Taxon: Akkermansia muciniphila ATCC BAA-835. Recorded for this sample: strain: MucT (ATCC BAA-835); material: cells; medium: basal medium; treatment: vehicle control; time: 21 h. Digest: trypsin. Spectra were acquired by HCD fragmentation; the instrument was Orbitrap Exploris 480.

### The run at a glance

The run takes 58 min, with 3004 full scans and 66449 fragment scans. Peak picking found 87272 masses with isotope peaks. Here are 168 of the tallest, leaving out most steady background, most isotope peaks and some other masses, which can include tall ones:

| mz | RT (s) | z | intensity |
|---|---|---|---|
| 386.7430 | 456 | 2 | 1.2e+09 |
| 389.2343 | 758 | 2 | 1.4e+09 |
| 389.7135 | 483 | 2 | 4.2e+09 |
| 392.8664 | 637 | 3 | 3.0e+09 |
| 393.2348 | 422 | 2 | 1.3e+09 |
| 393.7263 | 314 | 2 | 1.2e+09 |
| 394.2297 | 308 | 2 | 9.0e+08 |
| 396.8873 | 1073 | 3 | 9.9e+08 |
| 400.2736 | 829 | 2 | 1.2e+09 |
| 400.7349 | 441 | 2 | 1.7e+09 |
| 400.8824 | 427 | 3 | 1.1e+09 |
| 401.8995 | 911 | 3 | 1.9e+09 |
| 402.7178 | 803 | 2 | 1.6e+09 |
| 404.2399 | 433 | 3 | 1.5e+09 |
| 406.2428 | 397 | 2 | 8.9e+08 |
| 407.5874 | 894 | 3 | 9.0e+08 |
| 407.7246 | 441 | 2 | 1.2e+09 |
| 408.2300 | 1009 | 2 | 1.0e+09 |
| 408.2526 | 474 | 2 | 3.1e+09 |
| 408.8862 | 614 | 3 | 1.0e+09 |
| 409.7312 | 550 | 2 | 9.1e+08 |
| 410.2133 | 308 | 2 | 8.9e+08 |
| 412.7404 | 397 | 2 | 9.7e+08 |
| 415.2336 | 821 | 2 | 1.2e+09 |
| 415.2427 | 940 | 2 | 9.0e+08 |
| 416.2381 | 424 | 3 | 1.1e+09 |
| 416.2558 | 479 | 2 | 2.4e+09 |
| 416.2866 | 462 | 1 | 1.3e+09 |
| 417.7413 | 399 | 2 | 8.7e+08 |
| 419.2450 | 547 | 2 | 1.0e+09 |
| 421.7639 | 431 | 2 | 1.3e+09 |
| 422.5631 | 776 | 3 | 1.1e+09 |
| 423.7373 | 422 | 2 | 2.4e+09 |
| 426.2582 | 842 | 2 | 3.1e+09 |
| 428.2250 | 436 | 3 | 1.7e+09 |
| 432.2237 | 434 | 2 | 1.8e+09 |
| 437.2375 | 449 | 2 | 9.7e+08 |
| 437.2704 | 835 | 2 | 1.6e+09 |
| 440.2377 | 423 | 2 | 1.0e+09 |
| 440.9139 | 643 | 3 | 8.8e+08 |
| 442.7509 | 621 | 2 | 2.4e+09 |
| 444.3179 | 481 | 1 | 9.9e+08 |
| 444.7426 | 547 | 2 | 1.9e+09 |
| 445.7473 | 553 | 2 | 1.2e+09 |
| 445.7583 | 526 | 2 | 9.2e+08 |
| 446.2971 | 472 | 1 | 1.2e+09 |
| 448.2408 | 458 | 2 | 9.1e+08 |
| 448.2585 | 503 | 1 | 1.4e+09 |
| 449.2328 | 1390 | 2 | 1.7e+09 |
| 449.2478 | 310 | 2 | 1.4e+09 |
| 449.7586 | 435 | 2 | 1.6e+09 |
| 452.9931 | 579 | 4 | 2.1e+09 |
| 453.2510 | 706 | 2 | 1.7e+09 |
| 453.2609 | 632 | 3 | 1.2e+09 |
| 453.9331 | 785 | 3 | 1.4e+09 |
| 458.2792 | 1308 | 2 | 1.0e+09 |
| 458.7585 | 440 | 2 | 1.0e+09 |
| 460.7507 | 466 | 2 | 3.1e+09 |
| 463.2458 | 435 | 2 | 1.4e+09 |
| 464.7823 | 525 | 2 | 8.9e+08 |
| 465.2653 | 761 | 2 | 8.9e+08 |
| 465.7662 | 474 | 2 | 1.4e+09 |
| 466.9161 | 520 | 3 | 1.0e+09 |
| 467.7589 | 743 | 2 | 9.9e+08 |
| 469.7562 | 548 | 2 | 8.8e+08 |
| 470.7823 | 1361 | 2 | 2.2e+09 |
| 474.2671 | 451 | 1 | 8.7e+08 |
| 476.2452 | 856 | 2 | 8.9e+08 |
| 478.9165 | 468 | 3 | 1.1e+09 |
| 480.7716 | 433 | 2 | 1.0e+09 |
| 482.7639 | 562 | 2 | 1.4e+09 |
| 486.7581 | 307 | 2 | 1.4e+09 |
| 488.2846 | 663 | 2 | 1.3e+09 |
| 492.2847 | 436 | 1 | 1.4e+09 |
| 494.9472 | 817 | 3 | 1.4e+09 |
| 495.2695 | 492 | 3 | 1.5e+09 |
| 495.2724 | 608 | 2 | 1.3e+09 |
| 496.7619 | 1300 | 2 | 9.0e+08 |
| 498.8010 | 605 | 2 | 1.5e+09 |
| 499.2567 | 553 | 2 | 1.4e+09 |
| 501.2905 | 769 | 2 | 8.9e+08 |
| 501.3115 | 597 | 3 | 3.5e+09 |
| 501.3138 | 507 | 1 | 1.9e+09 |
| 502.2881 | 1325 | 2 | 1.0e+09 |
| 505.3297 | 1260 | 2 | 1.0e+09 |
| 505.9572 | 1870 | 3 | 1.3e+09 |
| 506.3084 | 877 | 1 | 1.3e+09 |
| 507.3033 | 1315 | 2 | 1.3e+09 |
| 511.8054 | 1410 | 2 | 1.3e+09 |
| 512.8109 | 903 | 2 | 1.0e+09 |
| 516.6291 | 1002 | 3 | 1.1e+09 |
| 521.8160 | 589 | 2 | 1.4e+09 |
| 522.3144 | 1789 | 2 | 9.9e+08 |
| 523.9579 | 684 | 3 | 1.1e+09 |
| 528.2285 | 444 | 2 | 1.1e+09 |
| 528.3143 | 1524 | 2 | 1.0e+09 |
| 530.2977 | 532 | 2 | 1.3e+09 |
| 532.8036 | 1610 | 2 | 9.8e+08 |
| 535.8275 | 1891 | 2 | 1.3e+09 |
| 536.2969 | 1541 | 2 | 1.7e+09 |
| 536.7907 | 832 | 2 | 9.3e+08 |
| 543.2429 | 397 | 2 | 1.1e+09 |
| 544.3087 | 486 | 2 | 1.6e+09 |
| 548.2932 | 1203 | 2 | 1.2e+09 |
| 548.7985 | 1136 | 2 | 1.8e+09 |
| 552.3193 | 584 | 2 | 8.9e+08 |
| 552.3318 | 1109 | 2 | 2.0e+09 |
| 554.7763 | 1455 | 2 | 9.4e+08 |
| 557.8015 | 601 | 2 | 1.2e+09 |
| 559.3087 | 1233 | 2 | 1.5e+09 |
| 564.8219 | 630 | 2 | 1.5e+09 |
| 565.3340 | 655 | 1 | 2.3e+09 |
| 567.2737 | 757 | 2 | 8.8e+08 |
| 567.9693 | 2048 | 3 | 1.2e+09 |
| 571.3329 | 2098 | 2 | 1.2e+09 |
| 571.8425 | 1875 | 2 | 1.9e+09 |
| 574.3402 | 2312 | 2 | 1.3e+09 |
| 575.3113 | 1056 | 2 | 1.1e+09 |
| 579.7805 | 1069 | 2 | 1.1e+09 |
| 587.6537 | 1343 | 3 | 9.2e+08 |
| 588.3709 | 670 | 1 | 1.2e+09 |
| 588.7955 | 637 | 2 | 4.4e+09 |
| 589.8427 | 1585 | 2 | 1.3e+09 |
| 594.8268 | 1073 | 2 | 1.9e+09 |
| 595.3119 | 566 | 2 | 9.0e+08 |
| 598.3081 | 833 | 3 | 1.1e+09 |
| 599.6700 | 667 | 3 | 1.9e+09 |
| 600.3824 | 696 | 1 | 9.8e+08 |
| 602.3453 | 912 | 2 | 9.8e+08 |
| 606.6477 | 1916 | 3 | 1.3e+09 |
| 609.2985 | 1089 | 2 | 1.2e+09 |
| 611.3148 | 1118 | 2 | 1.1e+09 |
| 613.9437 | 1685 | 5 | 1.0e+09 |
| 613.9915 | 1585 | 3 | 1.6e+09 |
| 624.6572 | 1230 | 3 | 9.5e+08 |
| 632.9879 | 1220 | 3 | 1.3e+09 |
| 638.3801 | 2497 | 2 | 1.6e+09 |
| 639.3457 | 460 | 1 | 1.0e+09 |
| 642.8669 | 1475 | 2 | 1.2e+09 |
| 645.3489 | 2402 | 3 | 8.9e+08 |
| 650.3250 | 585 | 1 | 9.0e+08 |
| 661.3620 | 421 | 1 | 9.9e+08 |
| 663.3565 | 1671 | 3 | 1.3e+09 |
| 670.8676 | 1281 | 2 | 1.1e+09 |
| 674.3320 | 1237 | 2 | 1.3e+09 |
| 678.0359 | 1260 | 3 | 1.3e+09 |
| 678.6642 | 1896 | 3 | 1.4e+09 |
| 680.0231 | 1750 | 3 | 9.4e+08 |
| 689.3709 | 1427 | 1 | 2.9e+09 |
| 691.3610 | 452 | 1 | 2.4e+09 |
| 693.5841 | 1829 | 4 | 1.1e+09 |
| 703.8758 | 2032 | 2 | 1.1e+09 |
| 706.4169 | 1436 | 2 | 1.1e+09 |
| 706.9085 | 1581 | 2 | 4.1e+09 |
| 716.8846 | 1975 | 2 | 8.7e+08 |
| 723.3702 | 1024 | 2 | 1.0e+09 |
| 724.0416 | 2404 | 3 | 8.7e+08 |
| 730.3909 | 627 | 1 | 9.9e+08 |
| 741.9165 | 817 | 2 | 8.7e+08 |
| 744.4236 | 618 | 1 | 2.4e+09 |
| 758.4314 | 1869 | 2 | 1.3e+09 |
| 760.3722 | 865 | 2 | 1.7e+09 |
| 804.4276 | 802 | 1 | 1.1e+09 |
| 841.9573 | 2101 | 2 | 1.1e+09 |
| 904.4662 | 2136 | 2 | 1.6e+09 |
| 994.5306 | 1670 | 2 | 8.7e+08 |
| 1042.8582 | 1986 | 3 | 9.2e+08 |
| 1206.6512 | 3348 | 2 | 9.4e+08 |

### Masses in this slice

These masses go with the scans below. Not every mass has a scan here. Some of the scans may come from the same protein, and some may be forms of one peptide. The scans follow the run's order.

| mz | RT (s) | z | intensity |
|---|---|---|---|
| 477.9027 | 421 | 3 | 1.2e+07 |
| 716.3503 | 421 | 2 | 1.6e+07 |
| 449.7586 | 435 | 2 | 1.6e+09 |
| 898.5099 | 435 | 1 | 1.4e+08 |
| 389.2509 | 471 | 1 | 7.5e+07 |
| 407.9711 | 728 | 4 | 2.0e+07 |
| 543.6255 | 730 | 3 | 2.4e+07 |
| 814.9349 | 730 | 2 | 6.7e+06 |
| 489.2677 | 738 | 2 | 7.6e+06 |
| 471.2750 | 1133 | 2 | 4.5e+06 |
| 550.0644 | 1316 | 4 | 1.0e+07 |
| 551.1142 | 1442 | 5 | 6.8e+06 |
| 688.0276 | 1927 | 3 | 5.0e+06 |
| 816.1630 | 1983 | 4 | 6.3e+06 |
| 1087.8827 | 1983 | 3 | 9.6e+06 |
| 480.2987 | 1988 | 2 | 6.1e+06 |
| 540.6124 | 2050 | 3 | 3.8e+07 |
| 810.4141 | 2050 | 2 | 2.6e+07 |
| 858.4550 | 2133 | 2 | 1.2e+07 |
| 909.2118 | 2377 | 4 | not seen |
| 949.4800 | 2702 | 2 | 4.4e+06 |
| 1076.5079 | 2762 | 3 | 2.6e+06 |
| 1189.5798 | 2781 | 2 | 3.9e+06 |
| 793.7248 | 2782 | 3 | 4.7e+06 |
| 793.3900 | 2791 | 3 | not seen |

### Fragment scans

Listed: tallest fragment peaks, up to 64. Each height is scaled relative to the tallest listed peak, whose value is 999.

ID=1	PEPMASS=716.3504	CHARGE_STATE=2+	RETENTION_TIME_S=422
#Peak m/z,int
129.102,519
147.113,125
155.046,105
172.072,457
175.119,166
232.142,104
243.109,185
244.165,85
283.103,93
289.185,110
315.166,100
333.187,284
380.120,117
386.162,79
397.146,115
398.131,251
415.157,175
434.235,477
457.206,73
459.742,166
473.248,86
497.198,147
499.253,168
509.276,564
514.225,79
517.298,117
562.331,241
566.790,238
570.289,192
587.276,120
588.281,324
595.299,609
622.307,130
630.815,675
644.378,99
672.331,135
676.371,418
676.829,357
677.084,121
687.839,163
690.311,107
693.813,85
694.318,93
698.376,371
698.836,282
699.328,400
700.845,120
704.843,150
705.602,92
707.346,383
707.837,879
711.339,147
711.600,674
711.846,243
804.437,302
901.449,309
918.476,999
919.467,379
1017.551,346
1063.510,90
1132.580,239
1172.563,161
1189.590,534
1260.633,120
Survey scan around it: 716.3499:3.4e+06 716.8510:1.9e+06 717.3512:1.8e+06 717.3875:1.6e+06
Ion assignments:
- 175.119: y1 +R
- 232.142: y2 +G
- 333.187: y3 +T
- 434.235: y4 +T
- 562.331: y5 +K
- 676.371: y6 +N
- 804.437: y7 +Q
- 918.476: y8 +N
- 459.742: y8 2+
- 1017.551: y9 +V
- 509.276: y9 2+
- 1132.580: y10 +D
- 566.790: y10 2+
- 1189.590: y11 +G
- 595.299: y11 2+
- 1260.633: y12 +A
- 630.815: y12 2+
- 687.839: y13 2+ +N
- 172.072: b2 +GN
- 243.109: b3 +A
- 415.157: b5 +GD
- 514.225: b6 +V
- 901.449: y8-NH3
- 1172.563: y11-NH3
- 622.307: y12-NH3 2+
- 155.046: b2-NH3
- 283.103: b4-NH3
- 397.146: b5-H2O
- 398.131: b5-NH3
- 497.198: b6-NH3
- 707.346: p-H2O 2+
- 707.837: p-NH3 2+
- 457.206: int. DVNQ
Interpretation: GNAGDVNQNKTTGR
How sure: very high
Other possibilities: none

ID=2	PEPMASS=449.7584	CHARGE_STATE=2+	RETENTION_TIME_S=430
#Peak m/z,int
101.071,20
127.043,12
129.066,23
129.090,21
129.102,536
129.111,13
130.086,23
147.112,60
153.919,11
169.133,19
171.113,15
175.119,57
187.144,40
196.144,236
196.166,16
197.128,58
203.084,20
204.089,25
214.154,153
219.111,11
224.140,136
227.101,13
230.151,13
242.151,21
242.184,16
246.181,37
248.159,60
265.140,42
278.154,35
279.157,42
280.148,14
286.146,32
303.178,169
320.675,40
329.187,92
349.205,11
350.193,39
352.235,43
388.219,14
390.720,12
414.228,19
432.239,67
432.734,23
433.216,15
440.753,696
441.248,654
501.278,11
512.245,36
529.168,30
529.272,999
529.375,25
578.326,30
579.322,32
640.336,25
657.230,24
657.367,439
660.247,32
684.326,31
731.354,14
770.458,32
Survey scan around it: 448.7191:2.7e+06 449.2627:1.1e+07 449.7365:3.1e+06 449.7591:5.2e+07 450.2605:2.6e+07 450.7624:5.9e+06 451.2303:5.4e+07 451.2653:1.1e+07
Ion assignments:
- 175.119: y1 +R
- 303.178: y2 +Q
- 529.272: y4 +PE
- 265.140: y4 2+
- 657.367: y5 +K
- 329.187: y5 2+
- 770.458: y6 +I
- 242.151: b2 +QI
- 512.245: y4-NH3
- 640.336: y5-NH3
- 320.675: y5-NH3 2+
- 224.140: b2-H2O
- 352.235: b3-H2O
- 578.326: b5-H2O
- 101.071: a1
- 214.154: a2
- 440.753: p-H2O 2+
- 441.248: p-NH3 2+
- 227.101: int. PE
- 242.184: int. IK
Interpretation: QIKPEQR
How sure: very high
Other possibilities: none

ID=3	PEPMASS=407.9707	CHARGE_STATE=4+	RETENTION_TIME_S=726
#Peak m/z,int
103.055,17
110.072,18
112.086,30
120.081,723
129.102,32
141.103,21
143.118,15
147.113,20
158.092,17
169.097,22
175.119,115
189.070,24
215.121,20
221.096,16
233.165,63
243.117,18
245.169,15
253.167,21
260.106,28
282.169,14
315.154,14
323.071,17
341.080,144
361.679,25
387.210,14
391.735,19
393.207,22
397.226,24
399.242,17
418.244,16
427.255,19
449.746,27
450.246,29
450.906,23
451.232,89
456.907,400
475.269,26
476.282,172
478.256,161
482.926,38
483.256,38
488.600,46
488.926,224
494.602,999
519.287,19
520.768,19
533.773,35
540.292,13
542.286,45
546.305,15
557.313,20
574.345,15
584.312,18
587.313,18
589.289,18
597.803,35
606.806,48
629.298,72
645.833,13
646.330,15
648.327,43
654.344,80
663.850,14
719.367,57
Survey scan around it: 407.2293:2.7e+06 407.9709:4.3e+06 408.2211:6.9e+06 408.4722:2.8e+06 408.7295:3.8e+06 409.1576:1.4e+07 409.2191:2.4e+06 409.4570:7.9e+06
Ion assignments:
- 175.119: y1 +R
- 629.298: y5
- 315.154: y5 2+
- 393.207: y6 2+ +R
- 449.746: y7 2+ +L
- 478.256: y8 2+ +G
- 542.286: y9 2+ +Q
- 606.806: y10 2+ +E
- 456.907: y11 3+ +R
- 494.602: y12 3+ +L
- 546.305: b4
- 158.092: y1-NH3
- 533.773: y9-NH3 2+
- 597.803: y10-H2O 2+
- 719.367: b12-NH3 2+
- 233.165: a2
- 112.086: immonium R-NH3
- 120.081: immonium F
- 450.246: y7 2+ M+1
Interpretation: FLREQGLRPQNDR
How sure: very high
Other possibilities: none

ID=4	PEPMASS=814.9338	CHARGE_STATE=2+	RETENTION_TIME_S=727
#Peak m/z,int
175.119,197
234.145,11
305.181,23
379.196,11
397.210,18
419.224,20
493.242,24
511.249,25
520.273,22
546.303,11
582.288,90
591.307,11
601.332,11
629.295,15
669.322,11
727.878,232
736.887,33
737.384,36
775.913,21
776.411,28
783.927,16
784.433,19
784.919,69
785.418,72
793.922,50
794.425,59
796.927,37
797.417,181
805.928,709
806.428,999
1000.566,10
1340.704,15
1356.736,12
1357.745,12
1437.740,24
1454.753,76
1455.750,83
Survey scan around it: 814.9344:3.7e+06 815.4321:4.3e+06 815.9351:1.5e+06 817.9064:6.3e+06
The same neutral mass as scan 3, in a different charge state and at about the same time. The peaks in common include scan 3's b4, y1 and y5.
Ion assignments:
- 175.119: y1 +R
- 629.295: y5
- 546.303: b4
- 1000.566: b8
- 1454.753: b12
- 727.878: b12 2+
- 805.928: p-H2O 2+
- 806.428: p-H2O 2+ M+1
- 1455.750: b12 M+1
Interpretation: FLREQGLRPQNDR
How sure: high
Other possibilities: none

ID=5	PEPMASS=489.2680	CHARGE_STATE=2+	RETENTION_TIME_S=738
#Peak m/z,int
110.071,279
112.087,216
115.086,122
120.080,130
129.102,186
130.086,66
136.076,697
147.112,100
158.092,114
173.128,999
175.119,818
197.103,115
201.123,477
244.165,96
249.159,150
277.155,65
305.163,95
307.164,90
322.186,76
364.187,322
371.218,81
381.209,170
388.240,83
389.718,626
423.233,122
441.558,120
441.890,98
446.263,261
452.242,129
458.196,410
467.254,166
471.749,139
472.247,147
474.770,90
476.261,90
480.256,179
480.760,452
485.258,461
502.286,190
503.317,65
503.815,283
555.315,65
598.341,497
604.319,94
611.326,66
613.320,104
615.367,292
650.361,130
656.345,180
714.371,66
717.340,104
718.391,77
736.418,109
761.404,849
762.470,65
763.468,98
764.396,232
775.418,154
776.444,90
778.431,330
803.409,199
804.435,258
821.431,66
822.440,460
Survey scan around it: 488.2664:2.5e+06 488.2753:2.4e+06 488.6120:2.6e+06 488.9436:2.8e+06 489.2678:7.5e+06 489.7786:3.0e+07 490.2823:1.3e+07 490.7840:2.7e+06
Ion assignments:
- 175.119: y1 +R
- 322.186: y2 +F
- 423.233: y3 +T
- 650.361: y5 +NL
- 764.396: y6 +N
- 656.345: b6
- 803.409: b7 +F
- 158.092: y1-NH3
- 305.163: y2-NH3
- 452.242: y7-NH3 2+
- 197.103: b2-NH3
- 775.418: a7
- 480.256: p-H2O 2+
- 112.087: immonium R-NH3
- 120.080: immonium F
Interpretation: GRNNLTFR
How sure: very high
Other possibilities: none

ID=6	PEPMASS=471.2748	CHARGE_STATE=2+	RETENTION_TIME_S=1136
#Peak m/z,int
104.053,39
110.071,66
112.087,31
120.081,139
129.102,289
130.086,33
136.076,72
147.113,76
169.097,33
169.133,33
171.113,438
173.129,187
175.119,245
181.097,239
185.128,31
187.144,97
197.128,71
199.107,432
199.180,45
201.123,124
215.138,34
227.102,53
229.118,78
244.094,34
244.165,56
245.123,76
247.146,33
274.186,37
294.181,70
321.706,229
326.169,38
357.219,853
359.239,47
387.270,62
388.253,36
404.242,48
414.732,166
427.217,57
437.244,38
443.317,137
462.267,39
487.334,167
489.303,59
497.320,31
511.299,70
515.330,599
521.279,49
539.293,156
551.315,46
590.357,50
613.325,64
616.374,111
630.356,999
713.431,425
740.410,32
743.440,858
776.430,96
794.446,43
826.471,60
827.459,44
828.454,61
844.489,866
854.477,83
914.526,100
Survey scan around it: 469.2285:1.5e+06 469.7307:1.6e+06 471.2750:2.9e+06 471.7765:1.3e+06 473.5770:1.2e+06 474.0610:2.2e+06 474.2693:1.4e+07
Ion assignments:
- 175.119: y1 +R
- 515.330: y4 +K[Acetyl]GL
- 616.374: y5 +T
- 713.431: y6 +P
- 357.219: y6 2+
- 229.118: b2 +DL
- 326.169: b3 +P
- 427.217: b4 +T
- 497.320: y4-H2O
- 201.123: a2
- 462.267: p-H2O 2+
- 112.087: immonium R-NH3
Interpretation: DLPTK[Acetyl]GLR
How sure: low
Other possibilities: none

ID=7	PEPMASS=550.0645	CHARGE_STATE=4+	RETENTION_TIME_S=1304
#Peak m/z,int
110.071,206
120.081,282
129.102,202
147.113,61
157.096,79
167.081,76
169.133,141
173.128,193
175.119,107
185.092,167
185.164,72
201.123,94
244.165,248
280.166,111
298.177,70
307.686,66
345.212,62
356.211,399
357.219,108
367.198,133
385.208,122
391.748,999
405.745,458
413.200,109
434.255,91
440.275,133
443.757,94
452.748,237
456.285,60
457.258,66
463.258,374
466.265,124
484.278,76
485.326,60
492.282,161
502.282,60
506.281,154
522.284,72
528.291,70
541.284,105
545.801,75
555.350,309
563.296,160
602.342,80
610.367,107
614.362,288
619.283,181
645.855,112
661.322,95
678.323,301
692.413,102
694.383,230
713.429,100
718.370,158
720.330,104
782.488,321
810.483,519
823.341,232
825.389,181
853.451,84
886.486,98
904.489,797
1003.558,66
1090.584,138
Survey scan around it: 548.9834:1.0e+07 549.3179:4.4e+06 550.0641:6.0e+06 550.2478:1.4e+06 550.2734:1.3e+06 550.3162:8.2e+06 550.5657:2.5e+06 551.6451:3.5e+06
Ion assignments:
- 147.113: y1 +K
- 244.165: y2 +P
- 345.212: y3 +T
- 555.350: y5 +PL
- 692.413: y6 +H
- 904.489: y8 +PD
- 452.748: y8 2+
- 1003.558: y9 +V
- 502.282: y9 2+
- 1090.584: y10 +S
- 545.801: y10 2+
- 602.342: y11 2+ +L
- 645.855: y12 2+ +S
- 694.383: y13 2+ +P
- 463.258: y13 3+
- 201.123: b2 +SI
- 614.362: b5 +RKE
- 307.686: b5 2+
- 356.211: b6 2+ +P
- 810.483: b7 +V
- 405.745: b7 2+
- 129.102: y1-H2O
- 886.486: y8-H2O
- 173.128: a2
- 782.488: a7
- 157.096: int. PS-CO
- 167.081: int. PS-H2O
- 185.092: int. PS
- 280.166: int. PSL-H2O
- 298.177: int. PSL
- 385.208: int. PSLS
- 484.278: int. PSLSV
- 110.071: immonium H
Interpretation: SIRKEPVPSLSVPDHPLTPK
How sure: very high
Other possibilities: none

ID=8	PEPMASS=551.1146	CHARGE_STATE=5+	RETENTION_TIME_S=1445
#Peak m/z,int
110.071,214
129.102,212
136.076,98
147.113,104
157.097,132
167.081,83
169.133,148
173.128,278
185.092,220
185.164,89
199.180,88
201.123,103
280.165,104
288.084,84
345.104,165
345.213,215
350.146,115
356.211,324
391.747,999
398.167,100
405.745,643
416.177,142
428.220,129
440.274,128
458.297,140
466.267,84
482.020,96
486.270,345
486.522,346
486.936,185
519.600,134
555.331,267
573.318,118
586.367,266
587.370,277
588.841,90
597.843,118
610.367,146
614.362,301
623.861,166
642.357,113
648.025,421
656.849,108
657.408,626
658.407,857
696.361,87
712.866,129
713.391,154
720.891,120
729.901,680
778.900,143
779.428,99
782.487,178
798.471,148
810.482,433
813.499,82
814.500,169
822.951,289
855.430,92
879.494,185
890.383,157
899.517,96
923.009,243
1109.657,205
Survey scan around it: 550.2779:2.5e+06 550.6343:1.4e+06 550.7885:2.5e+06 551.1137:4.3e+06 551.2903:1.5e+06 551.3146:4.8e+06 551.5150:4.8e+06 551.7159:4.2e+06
Compared with scan 7, this peptide measures about 554.31 Da heavier. Recurring here: scan 7's b2, b5, b6 2+, b7, b7 2+ and y1. Shifted by that mass, divided by the ion's charge: scan 7's y2 to 798.471 (y7 here), y3 to 899.517 (y8 here), y5 to 1109.657 (y10 here), y8 2+ to 729.901 (y13 2+ here), y9 2+ to 779.428 (y14 2+ here).
Ion assignments:
- 147.113: y1 +K
- 345.213: y3 +PT
- 458.297: y4 +L
- 573.318: y5 +D
- 798.471: y7 +PK
- 899.517: y8 +T
- 1109.657: y10 +PL
- 555.331: y10 2+
- 623.861: y11 2+ +H
- 729.901: y13 2+ +PD
- 486.936: y13 3+
- 779.428: y14 2+ +V
- 822.951: y15 2+ +S
- 879.494: y16 2+ +L
- 923.009: y17 2+ +S
- 648.025: y18 3+ +P
- 201.123: b2 +SI
- 614.362: b5 +RKE
- 356.211: b6 2+ +P
- 810.482: b7 +V
- 405.745: b7 2+
- 597.843: b11 2+
- 129.102: y1-H2O
- 720.891: y13-H2O 2+
- 588.841: b11-H2O 2+
- 173.128: a2
- 782.487: a7
- 157.097: int. PS-CO
- 167.081: int. PS-H2O
- 185.092: int. PS
- 350.146: int. PDH
- 110.071: immonium H
Interpretation: SIRKEPVPSLSVPDHPLTPKDLPTK
How sure: very high
Other possibilities: none
Looks chimeric with: DGDGVAGQILR, 2+, precursor 550.79. Ions: b3 288.084, b4 345.104, y5 586.367, y6 657.408, y8 813.499

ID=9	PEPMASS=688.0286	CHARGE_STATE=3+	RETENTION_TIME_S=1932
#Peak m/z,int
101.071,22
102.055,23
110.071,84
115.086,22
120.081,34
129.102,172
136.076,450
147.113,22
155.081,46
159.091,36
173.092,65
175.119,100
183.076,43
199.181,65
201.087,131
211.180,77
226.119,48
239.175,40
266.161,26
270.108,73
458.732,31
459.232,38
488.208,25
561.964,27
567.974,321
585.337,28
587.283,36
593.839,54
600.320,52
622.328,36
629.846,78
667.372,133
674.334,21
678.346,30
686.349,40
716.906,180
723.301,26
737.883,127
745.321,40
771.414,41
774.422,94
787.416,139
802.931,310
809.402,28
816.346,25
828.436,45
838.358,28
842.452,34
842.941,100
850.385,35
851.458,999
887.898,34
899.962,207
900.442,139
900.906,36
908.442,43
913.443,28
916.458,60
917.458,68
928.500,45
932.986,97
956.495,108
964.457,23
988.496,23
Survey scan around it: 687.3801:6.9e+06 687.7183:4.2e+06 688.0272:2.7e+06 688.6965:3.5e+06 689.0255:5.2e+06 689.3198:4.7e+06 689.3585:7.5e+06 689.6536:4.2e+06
Ion assignments:
- 147.113: y1 +K
- 916.458: y9
- 458.732: y9 2+
- 129.102: y1-H2O
- 199.181: a2
- 120.081: immonium F
- 136.076: immonium Y
- 917.458: y9 M+1
Interpretation: ILPGDAFVVYAPGPDGKSMK
How sure: low
Other possibilities: none

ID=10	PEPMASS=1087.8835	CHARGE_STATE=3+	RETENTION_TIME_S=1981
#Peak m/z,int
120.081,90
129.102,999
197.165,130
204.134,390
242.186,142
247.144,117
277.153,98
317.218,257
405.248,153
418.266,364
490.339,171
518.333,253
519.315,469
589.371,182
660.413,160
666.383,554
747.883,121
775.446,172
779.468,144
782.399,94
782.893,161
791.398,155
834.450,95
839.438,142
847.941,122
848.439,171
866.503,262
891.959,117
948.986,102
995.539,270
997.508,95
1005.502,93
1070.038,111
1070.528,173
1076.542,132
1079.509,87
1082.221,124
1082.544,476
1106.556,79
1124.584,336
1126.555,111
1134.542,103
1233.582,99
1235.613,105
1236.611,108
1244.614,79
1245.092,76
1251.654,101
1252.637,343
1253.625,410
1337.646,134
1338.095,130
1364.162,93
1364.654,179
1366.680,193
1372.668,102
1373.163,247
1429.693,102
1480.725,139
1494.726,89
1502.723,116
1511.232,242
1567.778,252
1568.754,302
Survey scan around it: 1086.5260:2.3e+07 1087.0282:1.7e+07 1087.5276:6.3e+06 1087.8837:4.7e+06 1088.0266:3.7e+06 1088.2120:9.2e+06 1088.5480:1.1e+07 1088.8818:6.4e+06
Ion assignments:
- 204.134: y2 +GK
- 317.218: y3 +L
- 418.266: y4 +T
- 519.315: y5 +T
- 666.383: y6 +F
- 779.468: y7 +I
- 866.503: y8 +S
- 995.539: y9 +E
- 1124.584: y10 +E
- 1252.637: y11 +Q
- 1366.680: y12 +N
- 1480.725: y13 +N
- 1567.778: y14 +S
- 1079.509: y19 2+
- 1372.668: y25 2+
- 242.186: b2 +KI
- 405.248: b3 +Y
- 518.333: b4 +I
- 589.371: b5 +A
- 660.413: b6 +A
- 747.883: b13 2+
- 791.398: b14 2+ +S
- 847.941: b15 2+ +L
- 1005.502: b18 2+ +SNN
- 129.102: y1-H2O
- 1235.613: y11-NH3
- 782.399: b14-H2O 2+
- 782.893: b14-NH3 2+
- 839.438: b15-NH3 2+
- 1233.582: b22-NH3 2+
- 490.339: a4
- 277.153: int. IY
- 120.081: immonium F
- 848.439: b15 2+ M+1
- 1236.611: y11-NH3 M+1
- 1373.163: y25 2+ M+1
Interpretation: KIYIAADKSNFNESLSNNQEESIFTTLGK
How sure: very high
Other possibilities: none

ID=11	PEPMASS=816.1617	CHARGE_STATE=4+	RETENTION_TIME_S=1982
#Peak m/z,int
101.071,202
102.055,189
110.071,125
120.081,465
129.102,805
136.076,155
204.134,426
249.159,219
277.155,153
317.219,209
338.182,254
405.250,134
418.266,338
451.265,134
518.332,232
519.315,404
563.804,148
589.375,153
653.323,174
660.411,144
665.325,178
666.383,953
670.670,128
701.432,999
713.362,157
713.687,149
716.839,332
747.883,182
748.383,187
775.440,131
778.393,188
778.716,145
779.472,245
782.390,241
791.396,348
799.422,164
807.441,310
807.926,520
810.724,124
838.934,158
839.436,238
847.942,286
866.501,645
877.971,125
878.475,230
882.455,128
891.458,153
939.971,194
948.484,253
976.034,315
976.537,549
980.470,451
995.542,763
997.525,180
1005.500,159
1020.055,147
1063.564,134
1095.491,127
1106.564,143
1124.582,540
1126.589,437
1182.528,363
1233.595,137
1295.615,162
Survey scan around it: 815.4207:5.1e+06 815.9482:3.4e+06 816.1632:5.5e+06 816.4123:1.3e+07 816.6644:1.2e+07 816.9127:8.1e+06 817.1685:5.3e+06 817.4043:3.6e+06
The same neutral mass as scan 10, at another charge and at about the same time. Shared peaks include that scan's y3, y4, y5, y6, y7, y8, y9 and y10.
Ion assignments:
- 204.134: y2 +GK
- 317.219: y3 +L
- 418.266: y4 +T
- 519.315: y5 +T
- 666.383: y6 +F
- 779.472: y7 +I
- 866.501: y8 +S
- 995.542: y9 +E
- 1124.582: y10 +E
- 405.250: b3 +KIY
- 518.332: b4 +I
- 589.375: b5 +A
- 660.411: b6 +A
- 775.440: b7 +D
- 747.883: b13 2+
- 791.396: b14 2+ +S
- 847.942: b15 2+ +L
- 891.458: b16 2+ +S
- 948.484: b17 2+ +N
- 1005.500: b18 2+ +N
- 670.670: b18 3+
- 713.362: b19 3+ +Q
- 129.102: y1-H2O
- 1106.564: y10-H2O
- 782.390: b14-H2O 2+
- 838.934: b15-H2O 2+
- 839.436: b15-NH3 2+
- 882.455: b16-H2O 2+
- 939.971: b17-NH3 2+
- 249.159: int. IY-CO
- 277.155: int. IY
- 101.071: immonium Q
- 102.055: immonium E
- 120.081: immonium F
- 136.076: immonium Y
- 748.383: b13 2+ M+1
Interpretation: KIYIAADKSNFNESLSNNQEESIFTTLGK
How sure: very high
Other possibilities: none

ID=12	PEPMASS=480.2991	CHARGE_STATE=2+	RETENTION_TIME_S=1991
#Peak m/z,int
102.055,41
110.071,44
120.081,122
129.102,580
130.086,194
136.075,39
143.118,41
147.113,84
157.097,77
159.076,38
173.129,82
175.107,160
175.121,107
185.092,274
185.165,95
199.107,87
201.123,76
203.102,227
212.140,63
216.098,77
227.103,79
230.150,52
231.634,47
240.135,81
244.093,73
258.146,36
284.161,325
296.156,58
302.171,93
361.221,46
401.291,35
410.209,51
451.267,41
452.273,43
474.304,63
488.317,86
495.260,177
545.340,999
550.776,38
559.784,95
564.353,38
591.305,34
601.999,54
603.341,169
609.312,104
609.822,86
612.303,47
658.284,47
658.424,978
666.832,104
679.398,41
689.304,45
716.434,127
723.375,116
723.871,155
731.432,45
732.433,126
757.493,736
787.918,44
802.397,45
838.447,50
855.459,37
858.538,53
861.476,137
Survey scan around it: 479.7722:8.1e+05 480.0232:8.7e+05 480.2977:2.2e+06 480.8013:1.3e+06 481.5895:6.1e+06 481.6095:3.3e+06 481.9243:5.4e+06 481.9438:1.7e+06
Ion assignments:
- 175.121: y1 +R
- 401.291: y3 +LL
- 488.317: y4 +S
- 545.340: y5 +G
- 658.424: y6 +L
- 757.493: y7 +V
- 858.538: y8 +T
- 203.102: b2 +TT
- 302.171: b3 +V
- 185.092: b2-H2O
- 284.161: b3-H2O
- 175.107: a2
- 173.129: int. TV-CO
- 201.123: int. TV
- 240.135: int. LGS-H2O
- 258.146: int. LGS
Interpretation: TTVLGSLLR
How sure: very high
Other possibilities: none

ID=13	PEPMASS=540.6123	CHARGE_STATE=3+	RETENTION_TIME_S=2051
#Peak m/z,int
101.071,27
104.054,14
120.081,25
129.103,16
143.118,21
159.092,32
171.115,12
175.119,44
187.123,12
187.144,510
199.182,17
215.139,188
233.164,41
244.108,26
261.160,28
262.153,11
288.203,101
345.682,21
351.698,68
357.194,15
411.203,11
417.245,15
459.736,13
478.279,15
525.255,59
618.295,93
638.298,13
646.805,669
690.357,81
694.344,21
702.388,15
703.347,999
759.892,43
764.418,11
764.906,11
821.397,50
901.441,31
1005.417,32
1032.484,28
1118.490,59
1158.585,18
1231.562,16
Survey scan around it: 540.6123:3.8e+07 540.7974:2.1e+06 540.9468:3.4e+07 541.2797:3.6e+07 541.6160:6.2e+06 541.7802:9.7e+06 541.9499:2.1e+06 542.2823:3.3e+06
Ion assignments:
- 175.119: y1 +R
- 288.203: y2 +L
- 417.245: y3 +E
- 702.388: y5 +RE
- 351.698: y5 2+
- 459.736: y7 2+ +TD
- 525.255: y8 2+ +M
- 618.295: y9 2+ +W
- 646.805: y10 2+ +G
- 703.347: y11 2+ +I
- 759.892: y12 2+ +L
- 215.139: b2 +TL
- 901.441: y7-NH3
- 1032.484: y8-NH3
- 638.298: y10-NH3 2+
- 694.344: y11-H2O 2+
- 187.144: a2
- 244.108: int. GW
- 357.194: int. IGW
- 104.054: immonium M
- 159.092: immonium W
Interpretation: TLIGWMTDREELR
How sure: very high
Other possibilities: none

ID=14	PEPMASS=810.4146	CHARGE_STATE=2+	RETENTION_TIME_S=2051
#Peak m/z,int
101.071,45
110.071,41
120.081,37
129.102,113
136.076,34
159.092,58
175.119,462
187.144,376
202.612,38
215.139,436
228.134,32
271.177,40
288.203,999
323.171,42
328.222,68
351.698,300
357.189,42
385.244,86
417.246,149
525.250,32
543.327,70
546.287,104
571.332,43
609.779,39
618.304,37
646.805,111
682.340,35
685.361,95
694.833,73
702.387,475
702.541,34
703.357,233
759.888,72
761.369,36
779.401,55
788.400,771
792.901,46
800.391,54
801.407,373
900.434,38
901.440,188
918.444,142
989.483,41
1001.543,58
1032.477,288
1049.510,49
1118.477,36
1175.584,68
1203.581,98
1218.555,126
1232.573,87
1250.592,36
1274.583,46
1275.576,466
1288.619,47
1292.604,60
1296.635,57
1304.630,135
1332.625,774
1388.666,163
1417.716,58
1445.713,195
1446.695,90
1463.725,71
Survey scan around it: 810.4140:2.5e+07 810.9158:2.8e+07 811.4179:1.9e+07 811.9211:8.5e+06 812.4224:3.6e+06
The same neutral mass as scan 13, at another charge and at about the same time. The peaks in common include scan 13's b2, y1, y2, y3, y5, y8 2+, y10 2+ and y12 2+.
Ion assignments:
- 175.119: y1 +R
- 288.203: y2 +L
- 417.246: y3 +E
- 546.287: y4 +E
- 702.387: y5 +R
- 1049.510: y8 +MTD
- 525.250: y8 2+
- 1292.604: y10 +GW
- 646.805: y10 2+
- 759.888: y12 2+ +LI
- 215.139: b2 +TL
- 328.222: b3 +I
- 385.244: b4 +G
- 918.444: b8
- 1203.581: b10 +RE
- 1332.625: b11 +E
- 1445.713: b12 +L
- 271.177: y2-NH3
- 685.361: y5-NH3
- 800.391: y6-NH3
- 901.440: y7-NH3
- 1032.477: y8-NH3
- 1218.555: y9-NH3
- 609.779: y9-NH3 2+
- 1274.583: y10-H2O
- 1275.576: y10-NH3
- 1388.666: y11-NH3
- 694.833: y11-NH3 2+
- 900.434: b8-H2O
- 187.144: a2
- 1175.584: a10
- 1304.630: a11
- 1417.716: a12
- 801.407: p-H2O 2+
- 357.189: int. IGW
- 159.092: immonium W
Interpretation: TLIGWMTDREELR
How sure: very high
Other possibilities: none

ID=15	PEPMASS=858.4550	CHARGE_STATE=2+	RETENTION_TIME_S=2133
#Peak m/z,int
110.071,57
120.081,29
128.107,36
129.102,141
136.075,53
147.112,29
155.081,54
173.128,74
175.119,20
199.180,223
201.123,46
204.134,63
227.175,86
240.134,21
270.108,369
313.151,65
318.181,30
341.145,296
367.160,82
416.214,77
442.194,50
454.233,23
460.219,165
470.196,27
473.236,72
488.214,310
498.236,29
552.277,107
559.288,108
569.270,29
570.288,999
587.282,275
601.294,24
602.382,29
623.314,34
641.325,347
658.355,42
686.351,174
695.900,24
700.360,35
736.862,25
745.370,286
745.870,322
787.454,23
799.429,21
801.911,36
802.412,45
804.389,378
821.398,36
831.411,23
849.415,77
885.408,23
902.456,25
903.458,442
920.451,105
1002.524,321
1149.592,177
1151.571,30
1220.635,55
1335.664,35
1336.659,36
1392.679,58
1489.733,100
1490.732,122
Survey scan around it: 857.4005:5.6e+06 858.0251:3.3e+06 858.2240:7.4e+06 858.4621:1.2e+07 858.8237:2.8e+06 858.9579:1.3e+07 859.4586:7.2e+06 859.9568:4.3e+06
Ion assignments:
- 147.112: y1 +K
- 204.134: y2 +G
- 416.214: y4 +PD
- 473.236: y5 +G
- 570.288: y6 +P
- 641.325: y7 +A
- 804.389: y8 +Y
- 903.458: y9 +V
- 1002.524: y10 +V
- 1149.592: y11 +F
- 1220.635: y12 +A
- 1335.664: y13 +D
- 1392.679: y14 +G
- 1489.733: y15 +P
- 745.370: y15 2+
- 801.911: y16 2+ +L
- 227.175: b2 +IL
- 129.102: y1-H2O
- 552.277: y6-H2O
- 623.314: y7-H2O
- 736.862: y15-NH3 2+
- 199.180: a2
- 155.081: int. PG
- 270.108: int. PGD
- 318.181: int. AFV
- 341.145: int. PGDA
- 367.160: int. PGPD
- 488.214: int. PGDAF
- 587.282: int. PGDAFV
- 120.081: immonium F
- 136.075: immonium Y
- 745.870: y15 2+ M+1
- 802.412: y16 2+ M+1
- 1336.659: y13 M+1
- 1490.732: y15 M+1
Interpretation: ILPGDAFVVYAPGPDGK
How sure: very high
Other possibilities: none

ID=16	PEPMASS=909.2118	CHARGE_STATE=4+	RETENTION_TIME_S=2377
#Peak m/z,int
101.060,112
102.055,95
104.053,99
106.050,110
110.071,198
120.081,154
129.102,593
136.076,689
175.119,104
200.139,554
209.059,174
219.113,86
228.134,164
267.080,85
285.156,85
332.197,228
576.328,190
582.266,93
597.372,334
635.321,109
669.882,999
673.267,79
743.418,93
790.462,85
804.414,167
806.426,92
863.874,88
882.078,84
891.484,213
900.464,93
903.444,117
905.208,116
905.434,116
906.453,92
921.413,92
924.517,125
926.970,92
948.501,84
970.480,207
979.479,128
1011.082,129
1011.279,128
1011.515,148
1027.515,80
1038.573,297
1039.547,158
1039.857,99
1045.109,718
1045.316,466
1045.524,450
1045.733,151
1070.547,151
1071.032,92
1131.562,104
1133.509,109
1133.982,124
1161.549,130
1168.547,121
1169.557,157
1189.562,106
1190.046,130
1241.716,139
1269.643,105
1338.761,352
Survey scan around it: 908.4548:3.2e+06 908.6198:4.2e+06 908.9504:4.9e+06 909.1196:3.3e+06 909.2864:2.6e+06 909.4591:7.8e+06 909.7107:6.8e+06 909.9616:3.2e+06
Against scan 10, the neutral mass is about 372.19 Da heavier. Moved by the same mass: that scan's y2 to 576.328 (y5 here), y4 to 790.462 (y7 here), y6 to 1038.573 (y9 here).
Ion assignments:
- 175.119: y1 +R
- 576.328: y5
- 790.462: y7 +TL
- 1038.573: y9 +FT
- 926.970: y16 2+
- 970.480: y17 2+ +S
- 1070.547: y19 2+ +SL
- 882.078: y23 3+
- 1131.562: y30 3+
- 804.414: y14-NH3 2+
- 1189.562: b21-H2O 2+
- 1190.046: b21-NH3 2+
- 102.055: immonium E
- 120.081: immonium F
- 136.076: immonium Y
Interpretation: KIYIAADKSNFNESLSNNQEESIFTTLGKICR
How sure: high
Other possibilities: none

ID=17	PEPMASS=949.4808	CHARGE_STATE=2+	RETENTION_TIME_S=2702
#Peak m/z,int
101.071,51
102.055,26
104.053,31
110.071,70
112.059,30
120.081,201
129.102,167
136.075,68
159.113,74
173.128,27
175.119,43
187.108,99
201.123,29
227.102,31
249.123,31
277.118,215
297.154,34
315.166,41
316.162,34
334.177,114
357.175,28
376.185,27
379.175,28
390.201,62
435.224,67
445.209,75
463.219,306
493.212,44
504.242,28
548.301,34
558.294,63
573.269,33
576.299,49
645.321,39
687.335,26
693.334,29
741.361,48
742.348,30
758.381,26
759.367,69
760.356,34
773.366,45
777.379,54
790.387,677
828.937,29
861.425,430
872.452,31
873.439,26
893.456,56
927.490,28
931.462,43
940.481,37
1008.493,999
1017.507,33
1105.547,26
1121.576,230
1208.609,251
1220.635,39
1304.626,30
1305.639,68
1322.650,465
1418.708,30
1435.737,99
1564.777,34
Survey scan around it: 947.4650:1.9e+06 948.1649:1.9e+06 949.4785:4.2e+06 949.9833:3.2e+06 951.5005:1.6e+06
Ion assignments:
- 175.119: y1 +R
- 379.175: y3 +CT
- 693.334: y6 +SLN
- 790.387: y7 +P
- 861.425: y8 +A
- 1008.493: y9 +F
- 1121.576: y10 +I
- 1208.609: y11 +S
- 1322.650: y12 +N
- 1435.737: y13 +I
- 1564.777: y14 +E
- 187.108: b2 +SV
- 334.177: b3 +F
- 463.219: b4 +E
- 576.299: b5 +I
- 777.379: b7 +NS
- 773.366: y7-NH3
- 1418.708: y13-NH3
- 316.162: b3-H2O
- 445.209: b4-H2O
- 558.294: b5-H2O
- 759.367: b7-H2O
- 760.356: b7-NH3
- 872.452: b8-H2O
- 873.439: b8-NH3
- 159.113: a2
- 435.224: a4
- 173.128: int. SI-CO
- 201.123: int. SI
- 249.123: int. FE-CO
- 277.118: int. FE
- 297.154: int. INS-H2O
- 315.166: int. INS
- 357.175: int. EIN
- 376.185: int. VFE
- 390.201: int. FEI
- 504.242: int. FEIN
- 102.055: immonium E
- 120.081: immonium F
Interpretation: SVFEINSIFAPSLNCTR
How sure: very high
Other possibilities: none

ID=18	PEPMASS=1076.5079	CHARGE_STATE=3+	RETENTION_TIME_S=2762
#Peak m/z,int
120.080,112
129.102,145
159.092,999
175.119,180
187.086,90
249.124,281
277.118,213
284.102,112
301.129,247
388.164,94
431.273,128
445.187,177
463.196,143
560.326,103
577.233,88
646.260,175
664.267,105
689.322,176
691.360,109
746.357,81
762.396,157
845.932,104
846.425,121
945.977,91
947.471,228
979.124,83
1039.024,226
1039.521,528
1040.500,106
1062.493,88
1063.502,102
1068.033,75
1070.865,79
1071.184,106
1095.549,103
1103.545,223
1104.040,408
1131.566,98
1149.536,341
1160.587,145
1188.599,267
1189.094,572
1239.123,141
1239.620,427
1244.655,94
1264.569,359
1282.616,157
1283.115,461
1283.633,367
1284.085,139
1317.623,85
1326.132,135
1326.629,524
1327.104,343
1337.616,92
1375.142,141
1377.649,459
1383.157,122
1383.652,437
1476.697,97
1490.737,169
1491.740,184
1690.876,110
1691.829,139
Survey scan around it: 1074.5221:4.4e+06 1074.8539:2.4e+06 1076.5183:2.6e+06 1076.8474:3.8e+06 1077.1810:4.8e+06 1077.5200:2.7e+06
Ion assignments:
- 175.119: y1 +R
- 431.273: y3 +QK
- 560.326: y4 +E
- 691.360: y5 +M
- 762.396: y6 +A
- 947.471: y8 +NA
- 1062.493: y9 +D
- 1149.536: y10 +S
- 1264.569: y11 +D
- 1377.649: y12 +L
- 689.322: y12 2+
- 1490.737: y13 +I
- 1690.876: y15 +SL
- 845.932: y15 2+
- 945.977: y17 2+ +SI
- 1039.024: y19 2+ +GE
- 1103.545: y20 2+ +E
- 1188.599: y22 2+ +GL
- 1239.123: y23 2+ +T
- 1282.616: y24 2+ +S
- 1326.132: y25 2+ +S
- 1383.157: y26 2+ +N
- 277.118: b2 +EF
- 463.196: b3 +W
- 577.233: b4 +N
- 664.267: b5 +S
- 1317.623: y25-NH3 2+
- 445.187: b3-H2O
- 646.260: b5-H2O
- 249.124: a2
- 301.129: int. WN
- 388.164: int. WNS
- 120.080: immonium F
- 159.092: immonium W
- 1039.521: y19 2+ M+1
- 1063.502: y9 M+1
- 1104.040: y20 2+ M+1
- 1189.094: y22 2+ M+1
- 1283.115: y24 2+ M+1
- 1491.740: y13 M+1
Interpretation: EFWNSSTGLEGESISLILDSDNAAMEQKR
How sure: very high
Other possibilities: none

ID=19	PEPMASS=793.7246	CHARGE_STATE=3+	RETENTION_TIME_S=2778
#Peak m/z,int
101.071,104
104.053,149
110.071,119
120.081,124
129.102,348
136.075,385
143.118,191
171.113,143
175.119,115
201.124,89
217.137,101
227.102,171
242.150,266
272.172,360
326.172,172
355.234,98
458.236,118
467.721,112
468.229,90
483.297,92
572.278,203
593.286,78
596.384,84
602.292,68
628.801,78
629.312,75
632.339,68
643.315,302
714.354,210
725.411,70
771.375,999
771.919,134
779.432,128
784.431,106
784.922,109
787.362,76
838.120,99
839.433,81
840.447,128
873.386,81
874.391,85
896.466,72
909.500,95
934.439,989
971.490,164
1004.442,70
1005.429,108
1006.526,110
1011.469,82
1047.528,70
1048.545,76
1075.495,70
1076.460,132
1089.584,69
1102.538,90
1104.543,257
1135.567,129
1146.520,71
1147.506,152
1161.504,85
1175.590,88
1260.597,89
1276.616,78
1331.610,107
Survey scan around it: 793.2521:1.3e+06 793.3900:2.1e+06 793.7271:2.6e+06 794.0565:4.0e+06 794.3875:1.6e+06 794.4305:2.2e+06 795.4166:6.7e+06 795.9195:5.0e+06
Ion assignments:
- 175.119: y1 +R
- 272.172: y2 +P
- 458.236: y4 +GE
- 572.278: y5 +N
- 643.315: y6 +A
- 714.354: y7 +A
- 771.375: y8 +G
- 934.439: y9 +Y
- 467.721: y9 2+
- 1047.528: y10 +I
- 1104.543: y11 +G
- 1175.590: y12 +A
- 1276.616: y13 +T
- 171.113: b2 +AV
- 242.150: b3 +A
- 355.234: b4 +L
- 483.297: b5 +Q
- 840.447: b8 +IED
- 971.490: b9 +M
- 1102.538: b10 +M
- 143.118: a2
- 227.102: int. EP
- 101.071: immonium Q
- 104.053: immonium M
- 136.075: immonium Y
Interpretation: AVALQIEDMMTAGIYGAANGEPR at M+1
How sure: very high
Other possibilities: none

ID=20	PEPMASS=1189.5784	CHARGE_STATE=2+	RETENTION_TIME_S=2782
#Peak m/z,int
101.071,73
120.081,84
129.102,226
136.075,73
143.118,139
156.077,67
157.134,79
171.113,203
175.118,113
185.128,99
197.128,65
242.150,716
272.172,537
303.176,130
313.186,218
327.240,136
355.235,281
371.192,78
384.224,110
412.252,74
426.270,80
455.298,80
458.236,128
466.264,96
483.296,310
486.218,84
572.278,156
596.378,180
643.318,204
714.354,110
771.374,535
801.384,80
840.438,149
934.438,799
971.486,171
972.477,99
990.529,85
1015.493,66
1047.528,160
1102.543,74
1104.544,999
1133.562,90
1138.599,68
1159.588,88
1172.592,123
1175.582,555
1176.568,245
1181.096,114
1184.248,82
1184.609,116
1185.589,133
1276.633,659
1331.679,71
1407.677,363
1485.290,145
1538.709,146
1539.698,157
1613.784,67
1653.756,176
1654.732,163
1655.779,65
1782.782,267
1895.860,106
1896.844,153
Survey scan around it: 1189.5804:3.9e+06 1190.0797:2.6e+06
Ion assignments:
- 175.118: y1 +R
- 272.172: y2 +P
- 458.236: y4 +GE
- 572.278: y5 +N
- 643.318: y6 +A
- 714.354: y7 +A
- 771.374: y8 +G
- 934.438: y9 +Y
- 1047.528: y10 +I
- 1104.544: y11 +G
- 1175.582: y12 +A
- 1276.633: y13 +T
- 1407.677: y14 +M
- 1538.709: y15 +M
- 1653.756: y16 +D
- 1782.782: y17 +E
- 1895.860: y18 +I
- 171.113: b2 +AV
- 242.150: b3 +A
- 355.235: b4 +L
- 483.296: b5 +Q
- 596.378: b6 +I
- 840.438: b8 +ED
- 971.486: b9 +M
- 466.264: b5-NH3
- 143.118: a2
- 327.240: a4
- 455.298: a5
- 157.134: int. AL-CO
- 185.128: int. AL
- 313.186: int. ALQ
- 371.192: int. QIE
- 426.270: int. ALQI
- 486.218: int. QIED
- 101.071: immonium Q
- 136.075: immonium Y
Interpretation: AVALQIEDMMTAGIYGAANGEPR
How sure: very high
Other possibilities: none

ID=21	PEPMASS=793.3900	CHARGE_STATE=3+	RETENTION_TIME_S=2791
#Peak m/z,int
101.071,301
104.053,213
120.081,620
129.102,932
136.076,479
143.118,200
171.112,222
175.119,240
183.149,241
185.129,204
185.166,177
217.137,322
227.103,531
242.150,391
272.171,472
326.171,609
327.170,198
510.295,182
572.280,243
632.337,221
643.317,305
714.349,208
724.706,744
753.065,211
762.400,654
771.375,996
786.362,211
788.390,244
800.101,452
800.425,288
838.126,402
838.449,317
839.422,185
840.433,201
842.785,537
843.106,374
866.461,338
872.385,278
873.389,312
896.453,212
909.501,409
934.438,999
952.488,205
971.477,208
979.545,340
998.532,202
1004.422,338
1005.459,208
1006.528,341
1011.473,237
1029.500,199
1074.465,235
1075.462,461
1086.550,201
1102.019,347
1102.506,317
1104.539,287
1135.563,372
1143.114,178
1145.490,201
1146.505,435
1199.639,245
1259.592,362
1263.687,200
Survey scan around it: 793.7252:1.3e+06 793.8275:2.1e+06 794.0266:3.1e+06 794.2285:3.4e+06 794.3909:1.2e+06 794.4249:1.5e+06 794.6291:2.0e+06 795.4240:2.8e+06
The same neutral mass as scan 20, at another charge and at about the same time. Recurring here: scan 20's y1, y2, y5, y6, y7, y8, y9 and y11.
Ion assignments:
- 175.119: y1 +R
- 272.171: y2 +P
- 572.280: y5 +NGE
- 643.317: y6 +A
- 714.349: y7 +A
- 771.375: y8 +G
- 934.438: y9 +Y
- 1104.539: y11 +GI
- 171.112: b2 +AV
- 242.150: b3 +A
- 840.433: b8
- 971.477: b9 +M
- 1102.506: b10 +M
- 1029.500: y10-H2O
- 1086.550: y11-H2O
- 1259.592: y13-NH3
- 143.118: a2
- 101.071: immonium Q
- 104.053: immonium M
- 136.076: immonium Y
Interpretation: AVALQIEDMMTAGIYGAANGEPR
How sure: very high
Other possibilities: none

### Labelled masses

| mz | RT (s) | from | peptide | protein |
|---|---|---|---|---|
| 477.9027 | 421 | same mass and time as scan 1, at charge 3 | GNAGDVNQNKTTGR | DUF7088 domain-containing protein (B2UL63) |
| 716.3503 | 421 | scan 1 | GNAGDVNQNKTTGR | DUF7088 domain-containing protein (B2UL63) |
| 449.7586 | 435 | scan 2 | QIKPEQR | DUF7088 domain-containing protein (B2UL63) |
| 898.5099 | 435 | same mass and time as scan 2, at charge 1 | QIKPEQR | DUF7088 domain-containing protein (B2UL63) |
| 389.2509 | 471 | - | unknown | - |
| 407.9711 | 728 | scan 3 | FLREQGLRPQNDR | DUF7088 domain-containing protein (B2UL63) |
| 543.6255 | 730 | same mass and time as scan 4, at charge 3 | FLREQGLRPQNDR | DUF7088 domain-containing protein (B2UL63) |
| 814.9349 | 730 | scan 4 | FLREQGLRPQNDR | DUF7088 domain-containing protein (B2UL63) |
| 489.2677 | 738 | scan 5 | GRNNLTFR | Sugar transferase (B2UPB8) |
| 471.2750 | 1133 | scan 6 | DLPTK[Acetyl]GLR (only a guess) | Sugar transferase (B2UPB8), if the peptide is right |
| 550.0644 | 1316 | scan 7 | SIRKEPVPSLSVPDHPLTPK | Sugar transferase (B2UPB8) |
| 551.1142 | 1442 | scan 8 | SIRKEPVPSLSVPDHPLTPKDLPTK | Sugar transferase (B2UPB8) |
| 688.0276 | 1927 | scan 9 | ILPGDAFVVYAPGPDGKSMK (uncertain) | DUF7088 domain-containing protein (B2UL63), if the peptide is right |
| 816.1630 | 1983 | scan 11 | KIYIAADKSNFNESLSNNQEESIFTTLGK | DUF7088 domain-containing protein (B2UL63) |
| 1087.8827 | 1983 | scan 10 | KIYIAADKSNFNESLSNNQEESIFTTLGK | DUF7088 domain-containing protein (B2UL63) |
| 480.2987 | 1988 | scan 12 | TTVLGSLLR | Sugar transferase (B2UPB8) |
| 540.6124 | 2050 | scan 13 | TLIGWMTDREELR | DUF7088 domain-containing protein (B2UL63) |
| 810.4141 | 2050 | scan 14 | TLIGWMTDREELR | DUF7088 domain-containing protein (B2UL63) |
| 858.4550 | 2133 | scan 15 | ILPGDAFVVYAPGPDGK | DUF7088 domain-containing protein (B2UL63) |
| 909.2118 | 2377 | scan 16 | KIYIAADKSNFNESLSNNQEESIFTTLGKICR | DUF7088 domain-containing protein (B2UL63) |
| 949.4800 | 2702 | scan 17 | SVFEINSIFAPSLNCTR | DUF7088 domain-containing protein (B2UL63) |
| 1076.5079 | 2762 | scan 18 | EFWNSSTGLEGESISLILDSDNAAMEQKR | DUF7088 domain-containing protein (B2UL63) |
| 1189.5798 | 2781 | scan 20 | AVALQIEDMMTAGIYGAANGEPR | DUF7088 domain-containing protein (B2UL63) |
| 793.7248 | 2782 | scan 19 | AVALQIEDMMTAGIYGAANGEPR at M+1 | DUF7088 domain-containing protein (B2UL63) |
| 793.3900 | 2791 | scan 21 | AVALQIEDMMTAGIYGAANGEPR | DUF7088 domain-containing protein (B2UL63) |

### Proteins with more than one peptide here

- Scans 1, 2, 3, 4, 10, 11, 13, 14, 15, 16, 17, 18, 19, 20 and 21: 10 peptides of DUF7088 domain-containing protein (Amuc_0005, B2UL63). These scans cover residues 171-187, 191-245, 314-326, 336-381, 426-439, 453-459 and 464-476 of its 523 residues. Scan 9 may belong here too.
- Scans 5, 7, 8 and 12: 4 peptides of Sugar transferase (Amuc_2080, B2UPB8). These scans cover residues 99-107, 164-171 and 240-264 of its 282 residues. Scan 6 may belong here too.